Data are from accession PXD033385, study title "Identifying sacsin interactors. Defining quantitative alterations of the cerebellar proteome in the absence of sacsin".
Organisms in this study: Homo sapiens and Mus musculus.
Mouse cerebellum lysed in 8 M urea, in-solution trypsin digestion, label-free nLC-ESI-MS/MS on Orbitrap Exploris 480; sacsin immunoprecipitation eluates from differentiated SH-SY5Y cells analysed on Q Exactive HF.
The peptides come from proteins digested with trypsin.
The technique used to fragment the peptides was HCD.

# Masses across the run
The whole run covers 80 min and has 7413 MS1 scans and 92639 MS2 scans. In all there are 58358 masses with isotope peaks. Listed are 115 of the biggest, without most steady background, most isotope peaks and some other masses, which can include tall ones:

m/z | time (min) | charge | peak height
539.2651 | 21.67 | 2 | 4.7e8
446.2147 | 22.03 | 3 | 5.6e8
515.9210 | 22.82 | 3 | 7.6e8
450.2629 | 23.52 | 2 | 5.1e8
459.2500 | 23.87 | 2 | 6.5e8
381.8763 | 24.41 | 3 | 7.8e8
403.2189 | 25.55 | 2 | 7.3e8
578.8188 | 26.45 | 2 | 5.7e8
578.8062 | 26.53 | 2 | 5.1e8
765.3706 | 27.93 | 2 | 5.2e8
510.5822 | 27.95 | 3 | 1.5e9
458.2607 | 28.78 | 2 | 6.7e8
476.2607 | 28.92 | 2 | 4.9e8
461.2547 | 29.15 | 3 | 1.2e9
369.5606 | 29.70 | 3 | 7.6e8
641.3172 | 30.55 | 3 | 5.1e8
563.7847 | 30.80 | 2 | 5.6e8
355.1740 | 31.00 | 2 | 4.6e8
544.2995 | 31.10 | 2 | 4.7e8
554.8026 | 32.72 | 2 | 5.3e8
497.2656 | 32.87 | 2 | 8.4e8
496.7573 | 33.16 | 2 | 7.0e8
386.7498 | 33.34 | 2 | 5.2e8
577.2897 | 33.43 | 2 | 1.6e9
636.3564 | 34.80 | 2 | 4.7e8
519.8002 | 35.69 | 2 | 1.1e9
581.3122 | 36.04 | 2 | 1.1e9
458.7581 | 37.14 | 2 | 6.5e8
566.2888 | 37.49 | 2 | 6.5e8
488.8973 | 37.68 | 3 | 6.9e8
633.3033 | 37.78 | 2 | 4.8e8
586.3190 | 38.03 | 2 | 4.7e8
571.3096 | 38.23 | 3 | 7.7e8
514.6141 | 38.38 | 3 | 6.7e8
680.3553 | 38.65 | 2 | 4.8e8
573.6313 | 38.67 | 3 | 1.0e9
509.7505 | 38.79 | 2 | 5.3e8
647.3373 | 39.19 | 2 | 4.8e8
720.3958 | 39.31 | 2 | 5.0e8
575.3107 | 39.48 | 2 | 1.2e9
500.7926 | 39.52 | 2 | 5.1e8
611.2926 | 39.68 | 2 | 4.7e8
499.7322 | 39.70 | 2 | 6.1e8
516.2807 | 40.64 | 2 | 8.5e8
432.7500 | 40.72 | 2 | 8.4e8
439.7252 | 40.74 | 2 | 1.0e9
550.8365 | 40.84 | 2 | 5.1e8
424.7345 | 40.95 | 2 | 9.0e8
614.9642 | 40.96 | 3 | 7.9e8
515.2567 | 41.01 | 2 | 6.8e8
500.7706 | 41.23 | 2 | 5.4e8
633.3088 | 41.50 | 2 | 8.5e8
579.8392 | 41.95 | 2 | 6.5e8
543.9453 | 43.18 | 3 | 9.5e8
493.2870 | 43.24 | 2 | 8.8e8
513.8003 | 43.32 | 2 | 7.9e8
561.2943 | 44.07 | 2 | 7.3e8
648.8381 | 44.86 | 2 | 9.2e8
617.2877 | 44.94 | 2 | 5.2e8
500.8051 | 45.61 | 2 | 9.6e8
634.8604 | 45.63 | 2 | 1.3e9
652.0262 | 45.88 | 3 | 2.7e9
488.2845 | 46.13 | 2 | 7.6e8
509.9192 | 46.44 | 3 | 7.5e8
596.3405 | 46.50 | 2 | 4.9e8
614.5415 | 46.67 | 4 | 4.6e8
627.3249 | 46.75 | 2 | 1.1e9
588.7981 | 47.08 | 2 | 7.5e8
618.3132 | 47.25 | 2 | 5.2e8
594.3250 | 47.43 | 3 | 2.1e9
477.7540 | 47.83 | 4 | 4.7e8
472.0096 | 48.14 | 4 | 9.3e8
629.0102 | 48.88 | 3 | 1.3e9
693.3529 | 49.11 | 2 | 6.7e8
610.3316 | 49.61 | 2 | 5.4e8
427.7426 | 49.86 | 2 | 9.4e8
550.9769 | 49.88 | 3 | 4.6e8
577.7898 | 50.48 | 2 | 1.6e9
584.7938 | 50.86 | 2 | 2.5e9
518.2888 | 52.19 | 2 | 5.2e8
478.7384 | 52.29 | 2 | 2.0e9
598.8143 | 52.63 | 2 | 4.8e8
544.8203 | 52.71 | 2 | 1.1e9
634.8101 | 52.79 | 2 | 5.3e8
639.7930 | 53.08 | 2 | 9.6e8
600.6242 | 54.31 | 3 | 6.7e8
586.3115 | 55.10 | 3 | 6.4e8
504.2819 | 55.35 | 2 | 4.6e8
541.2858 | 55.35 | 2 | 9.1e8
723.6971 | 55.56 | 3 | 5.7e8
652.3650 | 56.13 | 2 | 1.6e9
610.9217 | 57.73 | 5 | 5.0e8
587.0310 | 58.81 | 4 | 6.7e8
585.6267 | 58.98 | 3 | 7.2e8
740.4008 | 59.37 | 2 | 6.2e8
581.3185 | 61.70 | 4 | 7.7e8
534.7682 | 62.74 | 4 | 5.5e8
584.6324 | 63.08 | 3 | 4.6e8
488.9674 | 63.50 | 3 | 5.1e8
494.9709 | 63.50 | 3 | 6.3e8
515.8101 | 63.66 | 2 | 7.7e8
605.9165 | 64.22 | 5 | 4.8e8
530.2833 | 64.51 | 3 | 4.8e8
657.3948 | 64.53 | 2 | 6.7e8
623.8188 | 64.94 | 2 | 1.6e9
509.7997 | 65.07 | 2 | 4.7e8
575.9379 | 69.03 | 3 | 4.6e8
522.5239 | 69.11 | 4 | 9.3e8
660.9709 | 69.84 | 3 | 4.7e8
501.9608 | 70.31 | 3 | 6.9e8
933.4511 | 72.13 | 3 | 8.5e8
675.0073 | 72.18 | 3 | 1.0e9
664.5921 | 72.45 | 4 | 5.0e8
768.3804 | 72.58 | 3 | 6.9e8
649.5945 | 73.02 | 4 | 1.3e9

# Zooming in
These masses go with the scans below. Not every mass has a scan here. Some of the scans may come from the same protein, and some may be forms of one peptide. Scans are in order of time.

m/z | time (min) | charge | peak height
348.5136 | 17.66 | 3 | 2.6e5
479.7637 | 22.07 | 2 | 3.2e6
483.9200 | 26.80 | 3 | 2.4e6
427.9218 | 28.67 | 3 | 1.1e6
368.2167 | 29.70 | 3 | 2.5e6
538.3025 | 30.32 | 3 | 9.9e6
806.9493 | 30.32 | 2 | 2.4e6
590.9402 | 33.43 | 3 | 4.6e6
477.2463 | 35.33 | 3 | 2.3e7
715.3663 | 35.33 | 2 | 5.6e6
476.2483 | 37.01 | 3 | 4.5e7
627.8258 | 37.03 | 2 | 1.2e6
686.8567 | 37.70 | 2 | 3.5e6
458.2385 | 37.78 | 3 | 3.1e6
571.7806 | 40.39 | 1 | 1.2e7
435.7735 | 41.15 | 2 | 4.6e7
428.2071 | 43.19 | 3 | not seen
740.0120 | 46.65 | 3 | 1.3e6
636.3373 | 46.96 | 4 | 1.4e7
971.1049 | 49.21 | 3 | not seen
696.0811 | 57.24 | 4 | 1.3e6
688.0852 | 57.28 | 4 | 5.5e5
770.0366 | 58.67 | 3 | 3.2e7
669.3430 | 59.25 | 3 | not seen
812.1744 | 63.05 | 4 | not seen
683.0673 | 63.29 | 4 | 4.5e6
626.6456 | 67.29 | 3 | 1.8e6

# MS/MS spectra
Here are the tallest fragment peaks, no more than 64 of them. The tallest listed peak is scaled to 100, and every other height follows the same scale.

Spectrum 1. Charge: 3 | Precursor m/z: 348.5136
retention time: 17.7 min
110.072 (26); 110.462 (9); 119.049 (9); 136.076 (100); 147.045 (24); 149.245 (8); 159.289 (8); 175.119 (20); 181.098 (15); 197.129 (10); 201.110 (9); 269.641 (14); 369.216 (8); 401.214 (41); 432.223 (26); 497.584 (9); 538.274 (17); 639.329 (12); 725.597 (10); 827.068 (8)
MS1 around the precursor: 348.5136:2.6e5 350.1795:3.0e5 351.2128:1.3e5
Ions assigned: {"175.119": "y1", "401.214": "y3", "201.110": "y3^2+", "538.274": "y4", "269.641": "y4^2+", "432.223": "y7-17^2+", "110.072": "imm. H", "136.076": "imm. Y"}
Top hit: YQITHPER (confidence 0.99)
Protein: Mannose-1-phosphate guanylyltransferase regulatory subunit alpha (Gmppa, Q922H4)

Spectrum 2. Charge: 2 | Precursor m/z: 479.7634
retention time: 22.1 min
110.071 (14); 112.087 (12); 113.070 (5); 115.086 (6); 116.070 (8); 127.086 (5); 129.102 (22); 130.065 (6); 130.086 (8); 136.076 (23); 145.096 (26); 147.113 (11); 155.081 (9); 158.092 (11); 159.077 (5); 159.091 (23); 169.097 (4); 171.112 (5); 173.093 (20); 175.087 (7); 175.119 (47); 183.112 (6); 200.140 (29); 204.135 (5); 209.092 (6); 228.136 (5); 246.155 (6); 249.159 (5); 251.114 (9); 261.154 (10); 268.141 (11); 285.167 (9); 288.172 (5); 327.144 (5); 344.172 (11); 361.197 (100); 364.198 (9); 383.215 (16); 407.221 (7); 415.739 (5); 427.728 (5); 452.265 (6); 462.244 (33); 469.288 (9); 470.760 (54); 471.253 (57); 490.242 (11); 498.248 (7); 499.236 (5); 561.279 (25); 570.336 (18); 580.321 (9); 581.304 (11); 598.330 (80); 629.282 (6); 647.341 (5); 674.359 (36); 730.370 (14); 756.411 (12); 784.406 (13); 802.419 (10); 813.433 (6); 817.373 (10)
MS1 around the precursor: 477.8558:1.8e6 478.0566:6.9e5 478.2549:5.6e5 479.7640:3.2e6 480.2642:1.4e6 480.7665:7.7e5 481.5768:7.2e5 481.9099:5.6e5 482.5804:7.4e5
Ions assigned: {"175.119": "y1", "361.197": "y2", "490.242": "y3", "561.279": "y4", "674.359": "y5", "415.739": "y6^2+", "285.167": "b2", "469.288": "b4", "598.330": "b5", "784.406": "b6", "158.092": "y1-17", "344.172": "y2-17", "813.433": "y6-17", "407.221": "y6-17^2+", "268.141": "b2-17", "452.265": "b4-17", "580.321": "b5-18", "581.304": "b5-17", "570.336": "a5", "756.411": "a6", "470.760": "prec-18^2+", "471.253": "prec-17^2+", "112.087": "imm. R-17", "159.091": "imm. W"}
Top hit: QRLAEWR (confidence 0.99)
Protein: Homeodomain-only protein (Hopx, Q8R1H0)

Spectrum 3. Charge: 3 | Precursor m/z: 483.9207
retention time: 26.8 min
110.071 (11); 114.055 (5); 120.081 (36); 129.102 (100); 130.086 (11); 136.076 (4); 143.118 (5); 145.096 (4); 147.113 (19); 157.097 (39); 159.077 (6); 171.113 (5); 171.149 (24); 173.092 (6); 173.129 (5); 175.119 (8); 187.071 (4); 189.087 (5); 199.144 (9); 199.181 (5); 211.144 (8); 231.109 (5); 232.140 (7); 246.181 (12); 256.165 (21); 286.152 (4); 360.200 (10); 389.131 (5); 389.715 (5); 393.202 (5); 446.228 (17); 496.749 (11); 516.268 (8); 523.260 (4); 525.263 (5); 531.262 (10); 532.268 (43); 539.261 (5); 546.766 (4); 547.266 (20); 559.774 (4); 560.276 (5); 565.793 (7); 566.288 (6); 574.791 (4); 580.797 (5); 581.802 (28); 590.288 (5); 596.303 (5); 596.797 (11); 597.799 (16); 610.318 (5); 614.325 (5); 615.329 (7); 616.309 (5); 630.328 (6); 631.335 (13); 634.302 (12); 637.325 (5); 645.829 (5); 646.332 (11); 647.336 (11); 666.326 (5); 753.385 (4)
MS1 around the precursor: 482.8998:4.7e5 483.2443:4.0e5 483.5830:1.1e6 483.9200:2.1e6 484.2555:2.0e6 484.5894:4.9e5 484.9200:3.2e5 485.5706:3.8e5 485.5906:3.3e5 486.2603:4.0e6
Ions assigned: {"147.113": "y1", "246.181": "y2", "581.802": "y10^2+", "647.336": "y11^2+", "532.268": "b4", "631.335": "b5", "389.715": "b6^2+", "129.102": "y1-18", "130.086": "y1-17", "110.071": "imm. H", "120.081": "imm. F"}
Top hit: RMFPVFHAMSVK (confidence 0.98)
Protein: Thioredoxin domain-containing protein 8 (TXNDC8, Q6A555, Homo sapiens)

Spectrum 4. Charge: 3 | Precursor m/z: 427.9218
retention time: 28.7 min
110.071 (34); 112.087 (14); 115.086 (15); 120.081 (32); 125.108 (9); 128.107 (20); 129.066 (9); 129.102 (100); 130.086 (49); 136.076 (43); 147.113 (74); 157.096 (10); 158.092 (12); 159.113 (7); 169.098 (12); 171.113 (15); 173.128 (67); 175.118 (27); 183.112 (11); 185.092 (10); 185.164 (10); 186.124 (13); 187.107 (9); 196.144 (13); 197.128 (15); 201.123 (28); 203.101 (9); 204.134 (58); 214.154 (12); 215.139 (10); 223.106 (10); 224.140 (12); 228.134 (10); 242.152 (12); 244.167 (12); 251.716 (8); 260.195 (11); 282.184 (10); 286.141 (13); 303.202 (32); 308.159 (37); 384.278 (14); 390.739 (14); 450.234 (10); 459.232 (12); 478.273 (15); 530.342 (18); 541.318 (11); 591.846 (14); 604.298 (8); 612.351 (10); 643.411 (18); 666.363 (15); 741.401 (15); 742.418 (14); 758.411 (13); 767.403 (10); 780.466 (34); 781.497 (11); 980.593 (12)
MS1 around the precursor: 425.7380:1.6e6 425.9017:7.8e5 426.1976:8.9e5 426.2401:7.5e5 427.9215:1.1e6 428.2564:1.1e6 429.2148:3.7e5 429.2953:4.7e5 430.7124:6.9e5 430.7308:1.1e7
Ions assigned: {"147.113": "y1", "204.134": "y2", "303.202": "y3", "643.411": "y6", "780.466": "y7", "390.739": "y7^2+", "980.593": "y9", "541.318": "y10^2+", "591.846": "y11^2+", "201.123": "b2", "129.102": "y1-18", "130.086": "y1-17", "186.124": "y2-18", "187.107": "y2-17", "183.112": "b2-18", "173.128": "a2", "478.273": "internal HNII", "110.071": "imm. H"}
Top hit: VTTTVHNIIVGK (confidence 0.99)
Protein: Oxysterol-binding protein 1 (Osbp, Q3B7Z2)

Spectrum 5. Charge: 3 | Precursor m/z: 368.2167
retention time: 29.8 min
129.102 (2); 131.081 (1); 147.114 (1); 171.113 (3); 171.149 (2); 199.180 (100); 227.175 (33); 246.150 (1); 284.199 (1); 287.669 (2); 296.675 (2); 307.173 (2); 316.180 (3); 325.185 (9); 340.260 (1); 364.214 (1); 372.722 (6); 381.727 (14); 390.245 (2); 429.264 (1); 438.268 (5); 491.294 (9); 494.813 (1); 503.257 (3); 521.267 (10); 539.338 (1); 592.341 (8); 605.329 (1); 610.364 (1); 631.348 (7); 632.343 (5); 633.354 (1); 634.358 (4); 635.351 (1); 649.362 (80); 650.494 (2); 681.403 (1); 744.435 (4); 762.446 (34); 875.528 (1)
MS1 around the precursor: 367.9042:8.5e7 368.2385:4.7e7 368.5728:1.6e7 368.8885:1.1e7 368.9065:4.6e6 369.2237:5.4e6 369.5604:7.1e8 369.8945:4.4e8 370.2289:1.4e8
Ions assigned: {"147.114": "y1", "287.669": "y6^2+", "631.348": "y7", "316.180": "y7^2+", "744.435": "y8", "372.722": "y8^2+", "227.175": "b2", "307.173": "y7-18^2+", "364.214": "y8-17^2+", "199.180": "a2", "284.199": "internal LGL"}
Top hit: ILMLGLDAAGK picked at isotope +1 (confidence 0.75); or INLKIGESTK (confidence 0.05)
Another sequence also explains some of the peaks.
Protein: ADP-ribosylation factor 6 (Arf6, P62331), if the peptide is right

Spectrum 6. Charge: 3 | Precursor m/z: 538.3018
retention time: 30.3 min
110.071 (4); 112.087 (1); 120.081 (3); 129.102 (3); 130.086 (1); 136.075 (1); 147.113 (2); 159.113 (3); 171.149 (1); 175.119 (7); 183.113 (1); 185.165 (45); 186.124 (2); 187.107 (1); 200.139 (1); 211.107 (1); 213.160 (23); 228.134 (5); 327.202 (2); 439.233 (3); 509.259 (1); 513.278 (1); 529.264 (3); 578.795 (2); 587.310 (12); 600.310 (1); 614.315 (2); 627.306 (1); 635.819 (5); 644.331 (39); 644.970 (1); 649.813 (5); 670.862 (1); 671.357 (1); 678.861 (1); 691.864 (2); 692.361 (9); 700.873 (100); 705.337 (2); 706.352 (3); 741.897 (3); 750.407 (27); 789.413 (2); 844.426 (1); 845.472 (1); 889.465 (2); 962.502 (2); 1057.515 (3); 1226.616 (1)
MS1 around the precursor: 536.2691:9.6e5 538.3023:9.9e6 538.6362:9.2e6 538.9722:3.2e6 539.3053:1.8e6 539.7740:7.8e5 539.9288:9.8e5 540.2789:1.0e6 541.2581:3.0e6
Ions assigned: {"175.119": "y1", "439.233": "y3", "705.337": "y5", "587.310": "y10^2+", "644.331": "y11^2+", "700.873": "y12^2+", "750.407": "y13^2+", "213.160": "b2", "1057.515": "y9-17", "529.264": "y9-17^2+", "578.795": "y10-17^2+", "635.819": "y11-17^2+", "691.864": "y12-18^2+", "692.361": "y12-17^2+", "741.897": "y13-17^2+", "185.165": "a2", "200.139": "internal IN-28", "228.134": "internal IN", "327.202": "internal VIN", "110.071": "imm. H", "112.087": "imm. R-17", "136.075": "imm. Y"}
Top hit: IVINVGGVRHETYR (confidence 0.99)
Protein: Voltage-gated potassium channel KCNC3 (Kcnc3, Q63959)

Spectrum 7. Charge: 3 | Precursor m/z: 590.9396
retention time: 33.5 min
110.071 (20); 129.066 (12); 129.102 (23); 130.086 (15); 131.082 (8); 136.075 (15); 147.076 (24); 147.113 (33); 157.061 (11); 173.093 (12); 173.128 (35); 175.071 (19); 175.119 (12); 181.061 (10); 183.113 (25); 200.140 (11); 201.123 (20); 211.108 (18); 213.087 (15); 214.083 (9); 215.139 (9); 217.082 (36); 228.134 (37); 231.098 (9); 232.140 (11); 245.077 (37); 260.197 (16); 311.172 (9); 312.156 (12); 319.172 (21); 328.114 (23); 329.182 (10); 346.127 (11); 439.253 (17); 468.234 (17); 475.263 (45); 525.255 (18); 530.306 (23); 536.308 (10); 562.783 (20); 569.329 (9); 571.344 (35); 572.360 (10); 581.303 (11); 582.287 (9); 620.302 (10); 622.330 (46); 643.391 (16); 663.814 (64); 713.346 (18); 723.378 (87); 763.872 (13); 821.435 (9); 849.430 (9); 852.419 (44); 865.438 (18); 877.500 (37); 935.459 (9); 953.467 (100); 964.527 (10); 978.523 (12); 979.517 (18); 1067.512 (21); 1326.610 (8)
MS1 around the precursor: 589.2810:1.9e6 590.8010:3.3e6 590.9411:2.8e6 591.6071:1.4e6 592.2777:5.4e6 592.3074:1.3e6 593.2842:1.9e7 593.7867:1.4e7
Ions assigned: {"175.119": "y1", "232.140": "y2", "530.306": "y5", "643.391": "y6", "877.500": "y8", "439.253": "y8^2+", "964.527": "y9", "562.783": "y10^2+", "620.302": "y11^2+", "1326.610": "y12", "663.814": "y12^2+", "713.346": "y13^2+", "763.872": "y14^2+", "245.077": "b2", "346.127": "b3", "328.114": "b3-18", "217.082": "a2", "110.071": "imm. H"}
Top hit: DETVSDC[+57.0215]SPHIANIGR (confidence 0.99)
Protein: F-actin-capping protein subunit beta (Capzb, P47757)
Looks chimeric with: LNTETFGVSGR (2+), giving b2 228.134, y3 319.172, b3 329.182, y5 475.263, y6 622.330, y7 723.378, y8 852.419, y9 953.467, y10 1067.512

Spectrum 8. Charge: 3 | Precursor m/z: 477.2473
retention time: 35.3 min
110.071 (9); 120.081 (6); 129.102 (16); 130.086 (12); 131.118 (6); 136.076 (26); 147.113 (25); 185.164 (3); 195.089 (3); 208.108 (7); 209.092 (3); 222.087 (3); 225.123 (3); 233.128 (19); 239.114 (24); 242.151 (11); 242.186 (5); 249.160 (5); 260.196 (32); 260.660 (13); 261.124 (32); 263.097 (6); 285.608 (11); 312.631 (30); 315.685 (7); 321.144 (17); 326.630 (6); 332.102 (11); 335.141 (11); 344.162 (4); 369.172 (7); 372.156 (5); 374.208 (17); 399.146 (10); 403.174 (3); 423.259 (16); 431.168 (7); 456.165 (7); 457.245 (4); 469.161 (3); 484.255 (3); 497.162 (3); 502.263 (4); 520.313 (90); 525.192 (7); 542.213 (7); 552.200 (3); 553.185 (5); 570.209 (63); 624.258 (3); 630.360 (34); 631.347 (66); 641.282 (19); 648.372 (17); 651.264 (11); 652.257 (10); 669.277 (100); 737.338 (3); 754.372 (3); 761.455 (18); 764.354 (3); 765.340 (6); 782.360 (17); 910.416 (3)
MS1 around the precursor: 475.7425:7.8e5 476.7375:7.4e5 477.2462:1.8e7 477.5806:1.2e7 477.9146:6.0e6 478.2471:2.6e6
Ions assigned: {"147.113": "y1", "260.196": "y2", "423.259": "y3", "520.313": "y4", "260.660": "y4^2+", "648.372": "y5", "761.455": "y6", "239.114": "b2", "399.146": "b3", "456.165": "b4", "570.209": "b5", "285.608": "b5^2+", "669.277": "b6", "335.141": "b6^2+", "782.360": "b7", "910.416": "b8", "129.102": "y1-18", "130.086": "y1-17", "242.186": "y2-18", "631.347": "y5-17", "552.200": "b5-18", "553.185": "b5-17", "651.264": "b6-18", "652.257": "b6-17", "326.630": "b6-17^2+", "764.354": "b7-18", "765.340": "b7-17", "542.213": "a5", "641.282": "a6", "233.128": "internal PY-28", "242.151": "internal LQ", "261.124": "internal PY", "332.102": "internal C[+57.0215]GN", "374.208": "internal PYL", "431.168": "internal C[+57.0215]GNV", "469.161": "internal HC[+57.0215]GN", "502.263": "internal LQPY", "110.071": "imm. H", "136.076": "imm. Y"}
Top hit: THC[+57.0215]GNVLQPYLK (confidence 0.99)
Protein: Phytanoyl-CoA hydroxylase-interacting protein (Phyhip, Q8K0S0)

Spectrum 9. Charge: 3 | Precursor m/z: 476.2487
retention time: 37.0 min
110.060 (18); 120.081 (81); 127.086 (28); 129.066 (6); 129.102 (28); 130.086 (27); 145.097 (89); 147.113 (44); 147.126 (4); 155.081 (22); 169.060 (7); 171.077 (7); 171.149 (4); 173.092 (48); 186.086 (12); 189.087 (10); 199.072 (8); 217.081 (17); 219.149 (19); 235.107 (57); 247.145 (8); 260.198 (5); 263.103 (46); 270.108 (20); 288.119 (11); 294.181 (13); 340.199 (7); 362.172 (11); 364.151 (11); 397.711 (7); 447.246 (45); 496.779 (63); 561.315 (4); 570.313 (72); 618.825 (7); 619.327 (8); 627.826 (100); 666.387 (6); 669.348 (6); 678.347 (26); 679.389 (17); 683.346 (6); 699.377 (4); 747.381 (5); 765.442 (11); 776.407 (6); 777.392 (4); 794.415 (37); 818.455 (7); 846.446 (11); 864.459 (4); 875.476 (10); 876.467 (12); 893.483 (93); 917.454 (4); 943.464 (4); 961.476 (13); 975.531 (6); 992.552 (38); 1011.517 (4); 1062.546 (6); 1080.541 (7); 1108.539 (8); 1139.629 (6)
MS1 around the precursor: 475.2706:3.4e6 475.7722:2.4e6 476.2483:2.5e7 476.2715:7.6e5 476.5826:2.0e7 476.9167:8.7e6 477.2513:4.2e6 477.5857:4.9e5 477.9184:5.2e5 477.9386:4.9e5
Ions assigned: {"147.113": "y1", "294.181": "y2", "679.389": "y6", "340.199": "y6^2+", "794.415": "y7", "397.711": "y7^2+", "893.483": "y8", "447.246": "y8^2+", "992.552": "y9", "496.779": "y9^2+", "1139.629": "y10", "570.313": "y10^2+", "627.826": "y11^2+", "678.347": "y12^2+", "173.092": "b2", "288.119": "b3", "129.102": "y1-18", "130.086": "y1-17", "776.407": "y7-18", "777.392": "y7-17", "875.476": "y8-18", "975.531": "y9-17", "618.825": "y11-18^2+", "669.348": "y12-18^2+", "155.081": "b2-18", "270.108": "b3-18", "145.097": "a2", "129.066": "internal AG", "189.087": "internal TD-28", "199.072": "internal TD-18", "217.081": "internal TD", "219.149": "internal FV-28", "235.107": "internal DF-28", "247.145": "internal FV", "263.103": "internal DF", "362.172": "internal DFV", "364.151": "internal TDF", "120.081": "imm. F", "619.327": "y11-18^2+ iso1"}
Top hit: ATDFVVDRAGTFK (confidence 0.99)
Protein: Isocitrate dehydrogenase [NADP], mitochondrial (Idh2, P54071)

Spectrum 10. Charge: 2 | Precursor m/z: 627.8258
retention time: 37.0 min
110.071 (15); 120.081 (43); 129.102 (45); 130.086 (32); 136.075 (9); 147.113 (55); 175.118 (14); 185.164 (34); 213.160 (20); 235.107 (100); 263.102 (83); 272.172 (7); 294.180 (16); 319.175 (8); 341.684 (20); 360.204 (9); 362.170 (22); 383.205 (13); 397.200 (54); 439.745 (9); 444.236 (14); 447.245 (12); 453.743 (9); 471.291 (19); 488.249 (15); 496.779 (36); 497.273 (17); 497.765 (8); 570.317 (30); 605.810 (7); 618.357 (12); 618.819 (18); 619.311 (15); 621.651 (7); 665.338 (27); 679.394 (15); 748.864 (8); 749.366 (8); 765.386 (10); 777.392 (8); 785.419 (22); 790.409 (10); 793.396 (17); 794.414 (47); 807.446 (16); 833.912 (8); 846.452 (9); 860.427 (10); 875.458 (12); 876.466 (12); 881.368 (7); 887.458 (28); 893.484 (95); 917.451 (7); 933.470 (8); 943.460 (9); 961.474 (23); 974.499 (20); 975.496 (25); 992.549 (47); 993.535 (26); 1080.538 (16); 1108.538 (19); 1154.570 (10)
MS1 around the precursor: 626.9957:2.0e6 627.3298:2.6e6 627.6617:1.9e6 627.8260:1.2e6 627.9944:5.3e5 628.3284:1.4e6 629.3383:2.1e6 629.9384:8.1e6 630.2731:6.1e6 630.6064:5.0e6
Relative to scan 9, the neutral mass is about 172.09 Da lighter. The peaks in common include scan 9's y2, y6, y7, y8, y8^2+, y9, y9^2+ and y10^2+.
Ions assigned: {"147.113": "y1", "294.180": "y2", "679.394": "y6", "794.414": "y7", "893.484": "y8", "447.245": "y8^2+", "992.549": "y9", "496.779": "y9^2+", "570.317": "y10^2+", "263.102": "b2", "362.170": "b3", "860.427": "b8", "961.474": "b9", "1108.538": "b10", "129.102": "y1-18", "130.086": "y1-17", "777.392": "y7-17", "943.460": "b9-18", "235.107": "a2", "618.819": "prec-18^2+", "619.311": "prec-17^2+", "120.081": "imm. F"}
Top hit: DFVVDRAGTFK (confidence 0.99)
Protein: Isocitrate dehydrogenase [NADP], mitochondrial (Idh2, P54071)

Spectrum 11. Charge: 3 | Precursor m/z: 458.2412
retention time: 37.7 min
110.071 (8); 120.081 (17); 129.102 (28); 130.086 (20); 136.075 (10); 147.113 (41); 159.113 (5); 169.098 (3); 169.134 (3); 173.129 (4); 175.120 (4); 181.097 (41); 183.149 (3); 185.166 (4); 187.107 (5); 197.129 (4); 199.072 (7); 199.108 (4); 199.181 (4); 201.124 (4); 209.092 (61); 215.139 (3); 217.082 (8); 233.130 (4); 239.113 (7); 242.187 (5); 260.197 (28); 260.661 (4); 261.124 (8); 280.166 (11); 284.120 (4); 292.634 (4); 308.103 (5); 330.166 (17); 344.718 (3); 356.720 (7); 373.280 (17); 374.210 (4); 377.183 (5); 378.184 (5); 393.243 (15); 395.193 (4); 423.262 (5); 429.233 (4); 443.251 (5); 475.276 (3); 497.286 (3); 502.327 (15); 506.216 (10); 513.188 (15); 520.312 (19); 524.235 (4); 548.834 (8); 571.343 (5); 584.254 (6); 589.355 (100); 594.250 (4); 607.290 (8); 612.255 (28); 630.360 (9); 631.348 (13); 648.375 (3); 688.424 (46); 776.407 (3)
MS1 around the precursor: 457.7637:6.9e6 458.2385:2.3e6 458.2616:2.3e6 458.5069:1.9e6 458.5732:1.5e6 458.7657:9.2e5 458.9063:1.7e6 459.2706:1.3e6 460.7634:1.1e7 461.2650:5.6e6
Relative to scan 8, the neutral mass is about 57.02 Da lighter. The peaks in common include scan 8's b2, y1, y2, y3, y4, y4^2+ and y5. Moved by the same mass: scan 8's b5 to 513.188, b6 to 612.255.
Ions assigned: {"147.113": "y1", "260.197": "y2", "423.262": "y3", "520.312": "y4", "260.661": "y4^2+", "648.375": "y5", "239.113": "b2", "513.188": "b5", "612.255": "b6", "129.102": "y1-18", "130.086": "y1-17", "242.187": "y2-18", "631.348": "y5-17", "594.250": "b6-18", "374.210": "internal PYL", "110.071": "imm. H", "136.075": "imm. Y"}
Top hit: THCGNVLQPYLK (confidence 0.99)
Protein: Phytanoyl-CoA hydroxylase-interacting protein (Phyhip, Q8K0S0)

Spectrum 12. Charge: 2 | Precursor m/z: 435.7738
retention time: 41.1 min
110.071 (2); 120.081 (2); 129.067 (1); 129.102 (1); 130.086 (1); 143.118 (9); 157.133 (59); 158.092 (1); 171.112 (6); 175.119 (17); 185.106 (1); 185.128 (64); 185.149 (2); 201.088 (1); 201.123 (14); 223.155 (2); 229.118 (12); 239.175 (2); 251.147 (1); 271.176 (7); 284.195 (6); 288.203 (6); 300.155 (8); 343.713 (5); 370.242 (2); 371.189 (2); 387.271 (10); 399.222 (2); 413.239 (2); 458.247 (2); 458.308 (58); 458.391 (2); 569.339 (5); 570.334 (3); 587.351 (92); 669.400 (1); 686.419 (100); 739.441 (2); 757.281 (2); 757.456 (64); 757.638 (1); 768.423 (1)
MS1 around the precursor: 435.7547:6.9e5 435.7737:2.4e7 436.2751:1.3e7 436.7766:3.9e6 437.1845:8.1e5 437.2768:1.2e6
Ions assigned: {"175.119": "y1", "288.203": "y2", "387.271": "y3", "458.308": "y4", "587.351": "y5", "686.419": "y6", "343.713": "y6^2+", "757.456": "y7", "185.128": "b2", "284.195": "b3", "413.239": "b4", "158.092": "y1-17", "271.176": "y2-17", "370.242": "y3-17", "569.339": "y5-18", "739.441": "y7-18", "157.133": "a2", "143.118": "internal AV-28", "171.112": "internal AV", "201.088": "internal EA", "201.123": "internal VE-28", "229.118": "internal VE", "300.155": "internal AVE", "399.222": "internal VEAV"}
Top hit: LAVEAVLR (confidence 0.98)
Protein: T-complex protein 1 subunit beta (Cct2, P80314)

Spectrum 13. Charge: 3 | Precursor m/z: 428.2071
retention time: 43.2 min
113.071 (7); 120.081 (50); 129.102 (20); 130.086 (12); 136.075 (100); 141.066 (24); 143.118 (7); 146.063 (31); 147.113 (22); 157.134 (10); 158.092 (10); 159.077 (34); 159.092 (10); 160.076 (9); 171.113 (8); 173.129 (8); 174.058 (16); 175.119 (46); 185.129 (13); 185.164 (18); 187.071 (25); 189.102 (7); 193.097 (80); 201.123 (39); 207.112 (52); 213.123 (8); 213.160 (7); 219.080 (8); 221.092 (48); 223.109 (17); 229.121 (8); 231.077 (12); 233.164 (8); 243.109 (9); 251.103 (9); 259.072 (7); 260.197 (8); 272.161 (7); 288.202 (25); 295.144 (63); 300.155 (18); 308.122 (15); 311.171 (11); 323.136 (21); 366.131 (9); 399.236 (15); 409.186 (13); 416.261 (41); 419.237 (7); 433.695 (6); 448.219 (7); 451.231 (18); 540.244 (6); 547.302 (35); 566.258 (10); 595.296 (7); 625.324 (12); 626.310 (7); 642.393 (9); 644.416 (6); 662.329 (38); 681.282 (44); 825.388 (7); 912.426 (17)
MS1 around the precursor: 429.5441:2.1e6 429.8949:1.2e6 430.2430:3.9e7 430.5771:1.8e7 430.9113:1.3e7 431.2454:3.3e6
Ions assigned: {"175.119": "y1", "288.202": "y2", "416.261": "y3", "547.302": "y4", "662.329": "y5", "825.388": "y6", "912.426": "y7", "187.071": "b2", "300.155": "b3", "158.092": "y1-17", "399.236": "y3-17", "159.077": "a2", "272.161": "a3", "366.131": "internal SYD", "136.075": "imm. Y"}
Top hit: GELASYDMQLR (confidence 0.99)
Protein: Isocitrate dehydrogenase [NAD] subunit, mitochondrial (Idh3b, Q91VA7)

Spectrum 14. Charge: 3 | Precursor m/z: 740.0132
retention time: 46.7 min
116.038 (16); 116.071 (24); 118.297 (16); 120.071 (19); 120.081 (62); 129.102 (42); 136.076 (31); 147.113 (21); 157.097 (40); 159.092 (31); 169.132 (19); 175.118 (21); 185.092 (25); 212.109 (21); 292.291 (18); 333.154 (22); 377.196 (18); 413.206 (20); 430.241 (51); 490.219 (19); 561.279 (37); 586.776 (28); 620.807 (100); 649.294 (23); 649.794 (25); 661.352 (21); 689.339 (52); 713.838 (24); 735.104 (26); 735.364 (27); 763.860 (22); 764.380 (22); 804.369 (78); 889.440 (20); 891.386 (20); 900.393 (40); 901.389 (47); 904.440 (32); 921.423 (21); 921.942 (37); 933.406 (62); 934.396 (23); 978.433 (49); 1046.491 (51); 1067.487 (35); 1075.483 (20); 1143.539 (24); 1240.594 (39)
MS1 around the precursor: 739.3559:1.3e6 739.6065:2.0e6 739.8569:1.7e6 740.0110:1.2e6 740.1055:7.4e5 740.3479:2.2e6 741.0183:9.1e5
Ions assigned: {"175.118": "y1", "430.241": "y4", "561.279": "y5", "689.339": "y7", "804.369": "y8", "933.406": "y9", "1046.491": "y10", "1143.539": "y11", "1240.594": "y12", "620.807": "y12^2+", "185.092": "b2", "978.433": "b8", "1075.483": "b9", "586.776": "b10^2+", "157.097": "a2", "136.076": "imm. Y", "159.092": "imm. W"}
Top hit: SPWSNKYDPPLEDGAMPSAR (confidence 0.99)
Protein: F-actin-capping protein subunit beta (Capzb, P47757)

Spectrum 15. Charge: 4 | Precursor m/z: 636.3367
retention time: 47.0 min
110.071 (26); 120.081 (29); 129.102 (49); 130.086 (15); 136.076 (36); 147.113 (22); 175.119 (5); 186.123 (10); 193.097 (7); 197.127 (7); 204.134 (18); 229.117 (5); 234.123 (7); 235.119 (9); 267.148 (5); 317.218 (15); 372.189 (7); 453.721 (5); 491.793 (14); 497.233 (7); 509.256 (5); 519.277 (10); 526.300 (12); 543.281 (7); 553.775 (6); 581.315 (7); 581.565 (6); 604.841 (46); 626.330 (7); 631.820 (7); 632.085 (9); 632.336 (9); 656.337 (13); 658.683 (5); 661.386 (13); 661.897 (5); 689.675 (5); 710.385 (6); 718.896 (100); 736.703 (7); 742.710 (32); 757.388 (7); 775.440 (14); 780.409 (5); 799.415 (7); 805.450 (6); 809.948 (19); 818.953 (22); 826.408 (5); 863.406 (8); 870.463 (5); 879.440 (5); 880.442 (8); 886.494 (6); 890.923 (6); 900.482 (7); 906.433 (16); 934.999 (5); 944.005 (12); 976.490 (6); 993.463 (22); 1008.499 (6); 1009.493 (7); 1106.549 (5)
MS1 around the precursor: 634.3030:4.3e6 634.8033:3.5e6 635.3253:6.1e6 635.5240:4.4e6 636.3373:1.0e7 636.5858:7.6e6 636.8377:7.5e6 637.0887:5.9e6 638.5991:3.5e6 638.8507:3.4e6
Ions assigned: {"147.113": "y1", "204.134": "y2", "317.218": "y3", "519.277": "y5", "656.337": "y6", "372.189": "y7^2+", "906.433": "y8", "453.721": "y8^2+", "993.463": "y9", "497.233": "y9^2+", "1106.549": "y10", "553.775": "y10^2+", "491.793": "b9^2+", "604.841": "b11^2+", "661.386": "b12^2+", "718.896": "b13^2+", "775.440": "b14^2+", "818.953": "b15^2+", "900.482": "b16^2+", "944.005": "b17^2+", "742.710": "b20^3+", "780.409": "b21^3+", "799.415": "b22^3+", "129.102": "y1-18", "130.086": "y1-17", "186.123": "y2-18", "710.385": "b13-17^2+", "809.948": "b15-18^2+", "934.999": "b17-18^2+", "632.085": "prec-17^4+", "229.117": "internal LD", "110.071": "imm. H", "136.076": "imm. Y", "632.336": "prec-17^4+ iso1"}
Top hit: RLLGLRGESPELDLSYSHSDLGK (confidence 0.99)
Protein: Myelin-associated glycoprotein (Mag, P20917)

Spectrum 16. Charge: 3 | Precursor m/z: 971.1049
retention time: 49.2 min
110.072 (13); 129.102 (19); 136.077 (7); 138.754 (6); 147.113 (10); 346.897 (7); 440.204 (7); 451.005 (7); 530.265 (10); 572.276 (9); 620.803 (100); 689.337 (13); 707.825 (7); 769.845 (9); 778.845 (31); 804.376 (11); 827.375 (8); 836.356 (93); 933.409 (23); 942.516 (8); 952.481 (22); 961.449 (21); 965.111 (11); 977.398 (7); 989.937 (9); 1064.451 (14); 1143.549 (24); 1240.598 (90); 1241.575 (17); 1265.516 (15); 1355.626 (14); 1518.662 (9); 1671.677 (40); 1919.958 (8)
Relative to scan 14, the neutral mass is about 693.28 Da heavier. The peaks in common include that scan's y7, y8, y9, y11, y12 and y12^2+. Moved by the same mass: that scan's b8 to 1671.677 (b14 here).
Ions assigned: {"689.337": "y7", "804.376": "y8", "933.409": "y9", "1143.549": "y11", "572.276": "y11^2+", "1240.598": "y12", "620.803": "y12^2+", "1355.626": "y13", "1064.451": "b9", "1265.516": "b11", "778.845": "b13^2+", "1671.677": "b14", "836.356": "b14^2+", "989.937": "b17^2+", "769.845": "b13-18^2+", "965.111": "prec-18^3+", "136.077": "imm. Y"}
Top hit: DGDSYRSPWSNKYDPPLEDGAMPSAR (confidence 0.90)
Protein: F-actin-capping protein subunit beta (Capzb, P47757)

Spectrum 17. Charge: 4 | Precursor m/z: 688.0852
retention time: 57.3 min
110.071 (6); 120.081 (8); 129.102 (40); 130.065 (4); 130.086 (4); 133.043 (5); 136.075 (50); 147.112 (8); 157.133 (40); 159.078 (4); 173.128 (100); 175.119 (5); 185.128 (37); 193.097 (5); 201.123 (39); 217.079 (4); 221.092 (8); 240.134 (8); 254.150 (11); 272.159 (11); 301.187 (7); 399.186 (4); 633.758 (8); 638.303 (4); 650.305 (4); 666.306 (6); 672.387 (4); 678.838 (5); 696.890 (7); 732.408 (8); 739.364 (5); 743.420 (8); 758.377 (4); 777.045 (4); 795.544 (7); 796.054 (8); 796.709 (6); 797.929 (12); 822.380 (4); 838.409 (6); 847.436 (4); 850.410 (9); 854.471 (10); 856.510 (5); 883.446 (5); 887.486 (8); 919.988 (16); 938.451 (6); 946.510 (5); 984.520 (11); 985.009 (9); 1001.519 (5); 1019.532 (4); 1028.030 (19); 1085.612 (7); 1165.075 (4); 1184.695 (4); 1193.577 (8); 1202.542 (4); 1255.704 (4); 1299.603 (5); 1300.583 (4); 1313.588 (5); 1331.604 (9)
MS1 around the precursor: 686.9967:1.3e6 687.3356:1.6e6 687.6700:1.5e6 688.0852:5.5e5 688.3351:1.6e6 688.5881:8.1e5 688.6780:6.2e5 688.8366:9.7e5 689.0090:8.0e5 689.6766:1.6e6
Ions assigned: {"147.112": "y1", "301.187": "y3", "672.387": "y6", "743.420": "y7", "856.510": "y8", "1085.612": "y10", "1184.695": "y11", "1255.704": "y12", "696.890": "y13^2+", "732.408": "y14^2+", "797.929": "y15^2+", "854.471": "y16^2+", "919.988": "y17^2+", "984.520": "y18^2+", "1028.030": "y19^2+", "1165.075": "y22^2+", "777.045": "y22^3+", "1193.577": "y23^2+", "796.054": "y23^3+", "850.410": "y24^3+", "883.446": "y25^3+", "201.123": "b2", "129.102": "y1-18", "130.086": "y1-17", "1019.532": "y19-17^2+", "173.128": "a2", "157.133": "internal LA-28", "185.128": "internal LA", "193.097": "internal YG-28", "221.092": "internal YG", "254.150": "internal AVT-18", "272.159": "internal AVT", "110.071": "imm. H", "133.043": "imm. C(cam)", "136.075": "imm. Y"}
Top hit: TVYGGGC[+57.0215]SEMLMAHAVTQLANRTPGK (confidence 0.99)
Protein: T-complex protein 1 subunit beta (Cct2, P80314)

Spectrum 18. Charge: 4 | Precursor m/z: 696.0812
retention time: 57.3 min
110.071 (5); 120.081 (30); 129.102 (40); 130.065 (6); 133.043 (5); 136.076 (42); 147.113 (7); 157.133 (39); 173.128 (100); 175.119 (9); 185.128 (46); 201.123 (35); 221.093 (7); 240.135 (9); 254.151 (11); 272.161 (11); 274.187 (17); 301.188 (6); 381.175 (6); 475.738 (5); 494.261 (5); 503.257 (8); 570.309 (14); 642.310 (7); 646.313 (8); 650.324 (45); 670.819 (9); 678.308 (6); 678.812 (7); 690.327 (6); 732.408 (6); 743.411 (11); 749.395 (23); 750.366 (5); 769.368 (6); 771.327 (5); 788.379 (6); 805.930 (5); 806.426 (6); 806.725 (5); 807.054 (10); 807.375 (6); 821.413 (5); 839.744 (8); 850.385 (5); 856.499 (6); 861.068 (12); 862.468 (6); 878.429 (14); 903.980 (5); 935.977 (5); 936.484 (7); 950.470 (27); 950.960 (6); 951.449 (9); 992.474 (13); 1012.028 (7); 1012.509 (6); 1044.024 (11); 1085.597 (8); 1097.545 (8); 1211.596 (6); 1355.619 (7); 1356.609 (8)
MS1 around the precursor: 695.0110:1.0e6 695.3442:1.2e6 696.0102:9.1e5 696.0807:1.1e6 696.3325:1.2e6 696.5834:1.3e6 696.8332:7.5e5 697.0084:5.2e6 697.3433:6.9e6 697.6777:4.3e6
Relative to scan 17, the neutral mass is about 31.98 Da heavier. The peaks in common include that scan's b2, y1, y3, y7, y8, y10 and y14^2+. Shifted by that mass, divided by the ion's charge: that scan's y17^2+ to 935.977, y19^2+ to 1044.024, y23^3+ to 806.725, y24^3+ to 861.068.
Ions assigned: {"147.113": "y1", "301.188": "y3", "743.411": "y7", "856.499": "y8", "1085.597": "y10", "732.408": "y14^2+", "805.930": "y15^2+", "862.468": "y16^2+", "935.977": "y17^2+", "1044.024": "y19^2+", "806.725": "y23^3+", "861.068": "y24^3+", "670.819": "y25^4+", "201.123": "b2", "129.102": "y1-18", "903.980": "y17-64^2+", "1012.028": "y19-64^2+", "173.128": "a2", "254.151": "internal AVT-18", "272.161": "internal AVT", "110.071": "imm. H", "133.043": "imm. C(cam)", "136.076": "imm. Y", "806.426": "y15^2+ iso1", "807.054": "y23^3+ iso1", "936.484": "y17^2+ iso1"}
Top hit: TVYGGGC[+57.0215]SEM[+15.9949]LM[+15.9949]AHAVTQLANRTPGK (confidence 0.90)
Protein: T-complex protein 1 subunit beta (Cct2, P80314)

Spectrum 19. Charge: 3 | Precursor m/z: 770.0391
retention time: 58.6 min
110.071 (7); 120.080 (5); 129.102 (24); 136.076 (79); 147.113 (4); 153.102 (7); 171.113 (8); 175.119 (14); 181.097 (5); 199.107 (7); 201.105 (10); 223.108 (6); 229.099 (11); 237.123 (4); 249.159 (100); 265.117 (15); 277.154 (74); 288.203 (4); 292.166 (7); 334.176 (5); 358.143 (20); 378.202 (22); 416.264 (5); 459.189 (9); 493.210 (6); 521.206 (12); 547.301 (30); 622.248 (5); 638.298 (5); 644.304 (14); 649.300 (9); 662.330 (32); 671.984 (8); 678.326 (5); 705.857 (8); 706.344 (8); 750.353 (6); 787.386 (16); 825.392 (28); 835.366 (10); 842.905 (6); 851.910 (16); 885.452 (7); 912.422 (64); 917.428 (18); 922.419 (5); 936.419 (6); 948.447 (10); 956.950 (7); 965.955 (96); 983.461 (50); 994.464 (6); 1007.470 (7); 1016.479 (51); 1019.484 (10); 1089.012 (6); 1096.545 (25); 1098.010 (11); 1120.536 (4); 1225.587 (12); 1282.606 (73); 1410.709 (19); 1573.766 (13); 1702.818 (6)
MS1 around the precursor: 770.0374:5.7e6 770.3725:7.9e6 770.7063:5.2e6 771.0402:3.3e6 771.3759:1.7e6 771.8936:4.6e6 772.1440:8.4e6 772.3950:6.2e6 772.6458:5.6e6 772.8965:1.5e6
Compared with scan 13, this peptide measures about 1025.50 Da heavier. The peaks in common include that scan's y1, y2, y3, y4, y5, y6 and y7.
Ions assigned: {"175.119": "y1", "288.203": "y2", "416.264": "y3", "547.301": "y4", "662.330": "y5", "825.392": "y6", "912.422": "y7", "983.461": "y8", "1096.545": "y9", "1225.587": "y10", "1282.606": "y11", "1410.709": "y12", "705.857": "y12^2+", "1573.766": "y13", "787.386": "y13^2+", "1702.818": "y14", "851.910": "y14^2+", "917.428": "y15^2+", "965.955": "y16^2+", "644.304": "y16^3+", "1016.479": "y17^2+", "1098.010": "y18^2+", "277.154": "b2", "378.202": "b3", "842.905": "y14-18^2+", "956.950": "y16-18^2+", "1007.470": "y17-18^2+", "1089.012": "y18-18^2+", "249.159": "a2", "171.113": "internal TP-28", "181.097": "internal TP-18", "199.107": "internal TP", "201.105": "internal PM-28", "229.099": "internal PM", "237.123": "internal YT-28", "265.117": "internal YT", "292.166": "internal YK", "358.143": "internal PME", "459.189": "internal TPME", "493.210": "internal YTPM", "521.206": "internal PMEY", "649.300": "internal PMEYK", "136.076": "imm. Y"}
Top hit: IYTPMEYKGELASYDMQLR (confidence 0.99)
Protein: Isocitrate dehydrogenase [NAD] subunit, mitochondrial (Idh3b, Q91VA7)

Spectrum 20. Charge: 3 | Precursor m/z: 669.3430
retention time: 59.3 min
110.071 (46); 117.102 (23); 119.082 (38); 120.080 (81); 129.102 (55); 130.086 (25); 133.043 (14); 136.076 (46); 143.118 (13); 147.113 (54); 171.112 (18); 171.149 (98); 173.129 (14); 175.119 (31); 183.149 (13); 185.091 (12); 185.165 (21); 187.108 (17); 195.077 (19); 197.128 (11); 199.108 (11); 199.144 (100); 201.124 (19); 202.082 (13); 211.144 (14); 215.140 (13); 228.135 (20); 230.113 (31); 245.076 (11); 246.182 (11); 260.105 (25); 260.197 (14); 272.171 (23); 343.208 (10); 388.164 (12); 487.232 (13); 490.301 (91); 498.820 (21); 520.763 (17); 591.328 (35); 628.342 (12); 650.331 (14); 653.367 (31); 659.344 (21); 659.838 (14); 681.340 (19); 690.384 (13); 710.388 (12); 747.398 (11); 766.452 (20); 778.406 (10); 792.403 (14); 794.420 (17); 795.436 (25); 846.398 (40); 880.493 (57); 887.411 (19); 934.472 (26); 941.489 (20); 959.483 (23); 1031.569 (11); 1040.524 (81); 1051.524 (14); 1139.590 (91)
Ions assigned: {"175.119": "y1", "343.208": "y3", "591.328": "y5", "690.384": "y6", "934.472": "y8", "846.398": "b9", "959.483": "b10", "228.135": "b5-18^2+", "120.080": "imm. F"}
Top hit: KGSISDGSNILDEVTFPAR (confidence 0.90)
Protein: Membrane protein MLC1 (Mlc1, Q8VHK5)

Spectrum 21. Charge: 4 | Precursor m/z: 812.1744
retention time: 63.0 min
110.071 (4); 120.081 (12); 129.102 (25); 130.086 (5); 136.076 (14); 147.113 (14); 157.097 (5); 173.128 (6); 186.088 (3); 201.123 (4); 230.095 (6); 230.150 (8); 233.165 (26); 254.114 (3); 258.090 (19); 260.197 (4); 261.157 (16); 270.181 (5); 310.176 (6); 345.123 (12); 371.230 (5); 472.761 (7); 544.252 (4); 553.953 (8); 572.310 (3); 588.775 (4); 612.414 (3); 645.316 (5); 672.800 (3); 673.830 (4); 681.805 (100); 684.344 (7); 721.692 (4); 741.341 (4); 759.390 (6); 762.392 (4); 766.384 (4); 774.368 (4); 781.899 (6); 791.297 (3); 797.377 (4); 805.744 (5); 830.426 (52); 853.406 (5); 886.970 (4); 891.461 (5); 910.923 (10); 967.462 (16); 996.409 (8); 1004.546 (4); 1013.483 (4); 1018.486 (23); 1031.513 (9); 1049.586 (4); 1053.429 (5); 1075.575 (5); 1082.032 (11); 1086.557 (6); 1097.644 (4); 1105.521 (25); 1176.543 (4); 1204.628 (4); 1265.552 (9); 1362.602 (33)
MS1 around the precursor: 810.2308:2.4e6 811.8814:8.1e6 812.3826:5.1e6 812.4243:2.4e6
Ions assigned: {"147.113": "y1", "1049.586": "y9", "781.899": "y14^2+", "830.426": "y15^2+", "553.953": "y15^3+", "886.970": "y16^2+", "201.123": "b2", "1013.483": "b10", "1176.543": "b11", "129.102": "y1-18", "130.086": "y1-17", "173.128": "a2", "110.071": "imm. H", "136.076": "imm. Y"}
Top hit: TVEEGAETPVYLALLPPDATEPHGQLVRDK (confidence 0.90)
Protein: Carbonyl reductase [NADPH] 3 (Cbr3, Q8K354)
Looks chimeric with: FIPC[+57.0215]SPFSDYVYK (2+), giving y2 310.176, y4 572.310, y6 774.368, y8 1018.486, y9 1105.521, y10 1265.552, y11 1362.602

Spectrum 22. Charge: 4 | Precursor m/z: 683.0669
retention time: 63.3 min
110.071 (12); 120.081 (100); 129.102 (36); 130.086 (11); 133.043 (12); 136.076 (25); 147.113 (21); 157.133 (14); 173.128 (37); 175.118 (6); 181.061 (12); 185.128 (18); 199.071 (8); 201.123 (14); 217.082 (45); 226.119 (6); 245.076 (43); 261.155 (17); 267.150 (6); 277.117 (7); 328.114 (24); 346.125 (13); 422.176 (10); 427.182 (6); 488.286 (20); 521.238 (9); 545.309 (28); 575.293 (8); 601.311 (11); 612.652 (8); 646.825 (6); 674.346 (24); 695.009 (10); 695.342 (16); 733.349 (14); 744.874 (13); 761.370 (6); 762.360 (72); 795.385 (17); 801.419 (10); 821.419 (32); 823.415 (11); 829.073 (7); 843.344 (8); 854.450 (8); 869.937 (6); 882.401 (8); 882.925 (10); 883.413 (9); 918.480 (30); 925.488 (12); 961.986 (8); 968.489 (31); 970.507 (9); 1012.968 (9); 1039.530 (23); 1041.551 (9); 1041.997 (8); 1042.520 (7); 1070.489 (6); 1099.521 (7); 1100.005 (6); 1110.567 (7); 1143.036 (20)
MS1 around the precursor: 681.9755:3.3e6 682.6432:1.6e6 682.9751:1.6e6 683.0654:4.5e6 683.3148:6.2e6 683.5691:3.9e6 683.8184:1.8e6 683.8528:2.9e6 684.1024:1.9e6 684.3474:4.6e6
Compared with scan 7, the neutral mass is about 958.44 Da heavier. The peaks in common include that scan's b2 and b3. Moved by the same mass, divided by the ion's charge: that scan's y8^2+ to 918.480 (y16^2+ here), y10^2+ to 1041.997 (y18^2+ here), y11^2+ to 1099.521 (y19^2+ here), y12^2+ to 1143.036 (y20^2+ here).
Ions assigned: {"147.113": "y1", "261.155": "y2", "521.238": "y4", "744.874": "y13^2+", "801.419": "y14^2+", "918.480": "y16^2+", "612.652": "y16^3+", "961.986": "y17^2+", "1041.997": "y18^2+", "695.009": "y18^3+", "1099.521": "y19^2+", "733.349": "y19^3+", "1143.036": "y20^2+", "762.360": "y20^3+", "795.385": "y21^3+", "829.073": "y22^3+", "245.076": "b2", "346.125": "b3", "129.102": "y1-18", "130.086": "y1-17", "328.114": "b3-18", "427.182": "b4-18", "217.082": "a2", "173.128": "internal TV-28", "201.123": "internal TV", "110.071": "imm. H", "133.043": "imm. C(cam)", "695.342": "y18^3+ iso1"}
Top hit: DETVSDC[+57.0215]SPHIANIGRLVEDMENK (confidence 0.99)
Protein: F-actin-capping protein subunit beta (Capzb, P47757)
Looks chimeric with: LATGSDDNC[+57.0215]AAFFEGPPFK (3+), giving b2 185.128, y4 488.286, y5 545.309, y6 674.346, y7 821.419, y8 968.489, y9 1039.530, y10 1110.567

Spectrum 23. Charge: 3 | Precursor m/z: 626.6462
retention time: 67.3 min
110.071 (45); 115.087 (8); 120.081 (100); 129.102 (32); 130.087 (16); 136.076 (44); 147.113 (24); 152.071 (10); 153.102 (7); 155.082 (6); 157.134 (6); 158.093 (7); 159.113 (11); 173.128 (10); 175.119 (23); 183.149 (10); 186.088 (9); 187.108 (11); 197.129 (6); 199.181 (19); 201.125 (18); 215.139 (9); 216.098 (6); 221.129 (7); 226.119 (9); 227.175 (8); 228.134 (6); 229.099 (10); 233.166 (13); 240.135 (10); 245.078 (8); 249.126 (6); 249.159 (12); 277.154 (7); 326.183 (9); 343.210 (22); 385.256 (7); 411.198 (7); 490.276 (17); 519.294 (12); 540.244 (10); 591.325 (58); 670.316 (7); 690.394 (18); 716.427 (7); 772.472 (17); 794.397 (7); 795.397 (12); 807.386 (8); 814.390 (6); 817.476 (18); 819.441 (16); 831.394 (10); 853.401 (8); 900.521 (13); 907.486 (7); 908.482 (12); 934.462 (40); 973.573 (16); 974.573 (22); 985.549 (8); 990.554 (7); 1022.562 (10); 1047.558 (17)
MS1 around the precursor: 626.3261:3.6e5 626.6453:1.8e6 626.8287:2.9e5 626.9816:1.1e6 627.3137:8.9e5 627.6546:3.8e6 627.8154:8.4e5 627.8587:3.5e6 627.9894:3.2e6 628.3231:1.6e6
Against scan 20, the neutral mass is about 128.09 Da lighter. Recurring here: that scan's y1, y3, y5, y6 and y8. Shifted by that mass: that scan's b10 to 831.394 (b9 here).
Ions assigned: {"175.119": "y1", "343.210": "y3", "490.276": "y4", "591.325": "y5", "690.394": "y6", "819.441": "y7", "934.462": "y8", "1047.558": "y9", "831.394": "b9", "158.093": "y1-17", "326.183": "y3-17", "240.135": "b3-18", "120.081": "imm. F"}
Top hit: GSISDGSNILDEVTFPAR (confidence 0.90)
Protein: Membrane protein MLC1 (Mlc1, Q8VHK5)

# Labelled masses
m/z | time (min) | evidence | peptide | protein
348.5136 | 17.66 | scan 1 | YQITHPER | Gmppa
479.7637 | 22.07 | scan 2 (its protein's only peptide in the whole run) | QRLAEWR | Hopx (rests on one peptide)
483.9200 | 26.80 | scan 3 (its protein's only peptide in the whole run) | RMFPVFHAMSVK | TXNDC8 (rests on one peptide)
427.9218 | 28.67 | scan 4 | VTTTVHNIIVGK | Osbp
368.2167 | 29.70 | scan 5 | ILMLGLDAAGK picked at isotope +1 (uncertain) | Arf6, if the peptide is right
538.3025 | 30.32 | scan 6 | IVINVGGVRHETYR | Kcnc3
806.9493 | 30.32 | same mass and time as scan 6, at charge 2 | IVINVGGVRHETYR | Kcnc3
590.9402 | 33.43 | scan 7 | DETVSDC[+57.0215]SPHIANIGR | Capzb
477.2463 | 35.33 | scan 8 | THC[+57.0215]GNVLQPYLK | Phyhip
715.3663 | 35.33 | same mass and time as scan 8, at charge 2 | THC[+57.0215]GNVLQPYLK | Phyhip
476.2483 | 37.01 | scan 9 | ATDFVVDRAGTFK | Idh2
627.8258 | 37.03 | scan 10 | DFVVDRAGTFK | Idh2
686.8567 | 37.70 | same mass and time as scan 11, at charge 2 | THCGNVLQPYLK | Phyhip
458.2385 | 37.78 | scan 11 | THCGNVLQPYLK | Phyhip
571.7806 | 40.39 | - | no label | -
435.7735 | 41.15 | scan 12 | LAVEAVLR | Cct2
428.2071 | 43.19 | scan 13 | GELASYDMQLR | Idh3b
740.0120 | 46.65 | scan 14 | SPWSNKYDPPLEDGAMPSAR | Capzb
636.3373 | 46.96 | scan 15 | RLLGLRGESPELDLSYSHSDLGK | Mag
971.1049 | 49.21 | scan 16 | DGDSYRSPWSNKYDPPLEDGAMPSAR | Capzb
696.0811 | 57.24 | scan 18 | TVYGGGC[+57.0215]SEM[+15.9949]LM[+15.9949]AHAVTQLANRTPGK | Cct2
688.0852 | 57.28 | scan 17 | TVYGGGC[+57.0215]SEMLMAHAVTQLANRTPGK | Cct2
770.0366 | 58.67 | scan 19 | IYTPMEYKGELASYDMQLR | Idh3b
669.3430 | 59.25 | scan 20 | KGSISDGSNILDEVTFPAR | Mlc1
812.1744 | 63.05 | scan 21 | TVEEGAETPVYLALLPPDATEPHGQLVRDK | Cbr3
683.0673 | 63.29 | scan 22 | DETVSDC[+57.0215]SPHIANIGRLVEDMENK | Capzb
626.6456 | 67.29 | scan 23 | GSISDGSNILDEVTFPAR | Mlc1

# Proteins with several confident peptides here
- Scans 7, 14, 16 and 22: 4 peptides of F-actin-capping protein subunit beta (Capzb, P47757). These scans cover residues 67-92 and 200-223 of its 277 residues.
- Scans 9 and 10: 2 peptides of Isocitrate dehydrogenase [NADP], mitochondrial (Idh2, P54071). These scans cover residues 181-193 of its 452 residues.
- Scans 12, 17 and 18: 2 peptides of T-complex protein 1 subunit beta (Cct2, P80314). These scans cover residues 182-189 and 406-431 of its 535 residues.
- Scans 13 and 19: 2 peptides of Isocitrate dehydrogenase [NAD] subunit, mitochondrial (Idh3b, Q91VA7). These scans cover residues 114-132 of its 384 residues.
- Scans 20 and 23: 2 peptides of Membrane protein MLC1 (Mlc1, Q8VHK5). These scans cover residues 181-199 of its 382 residues.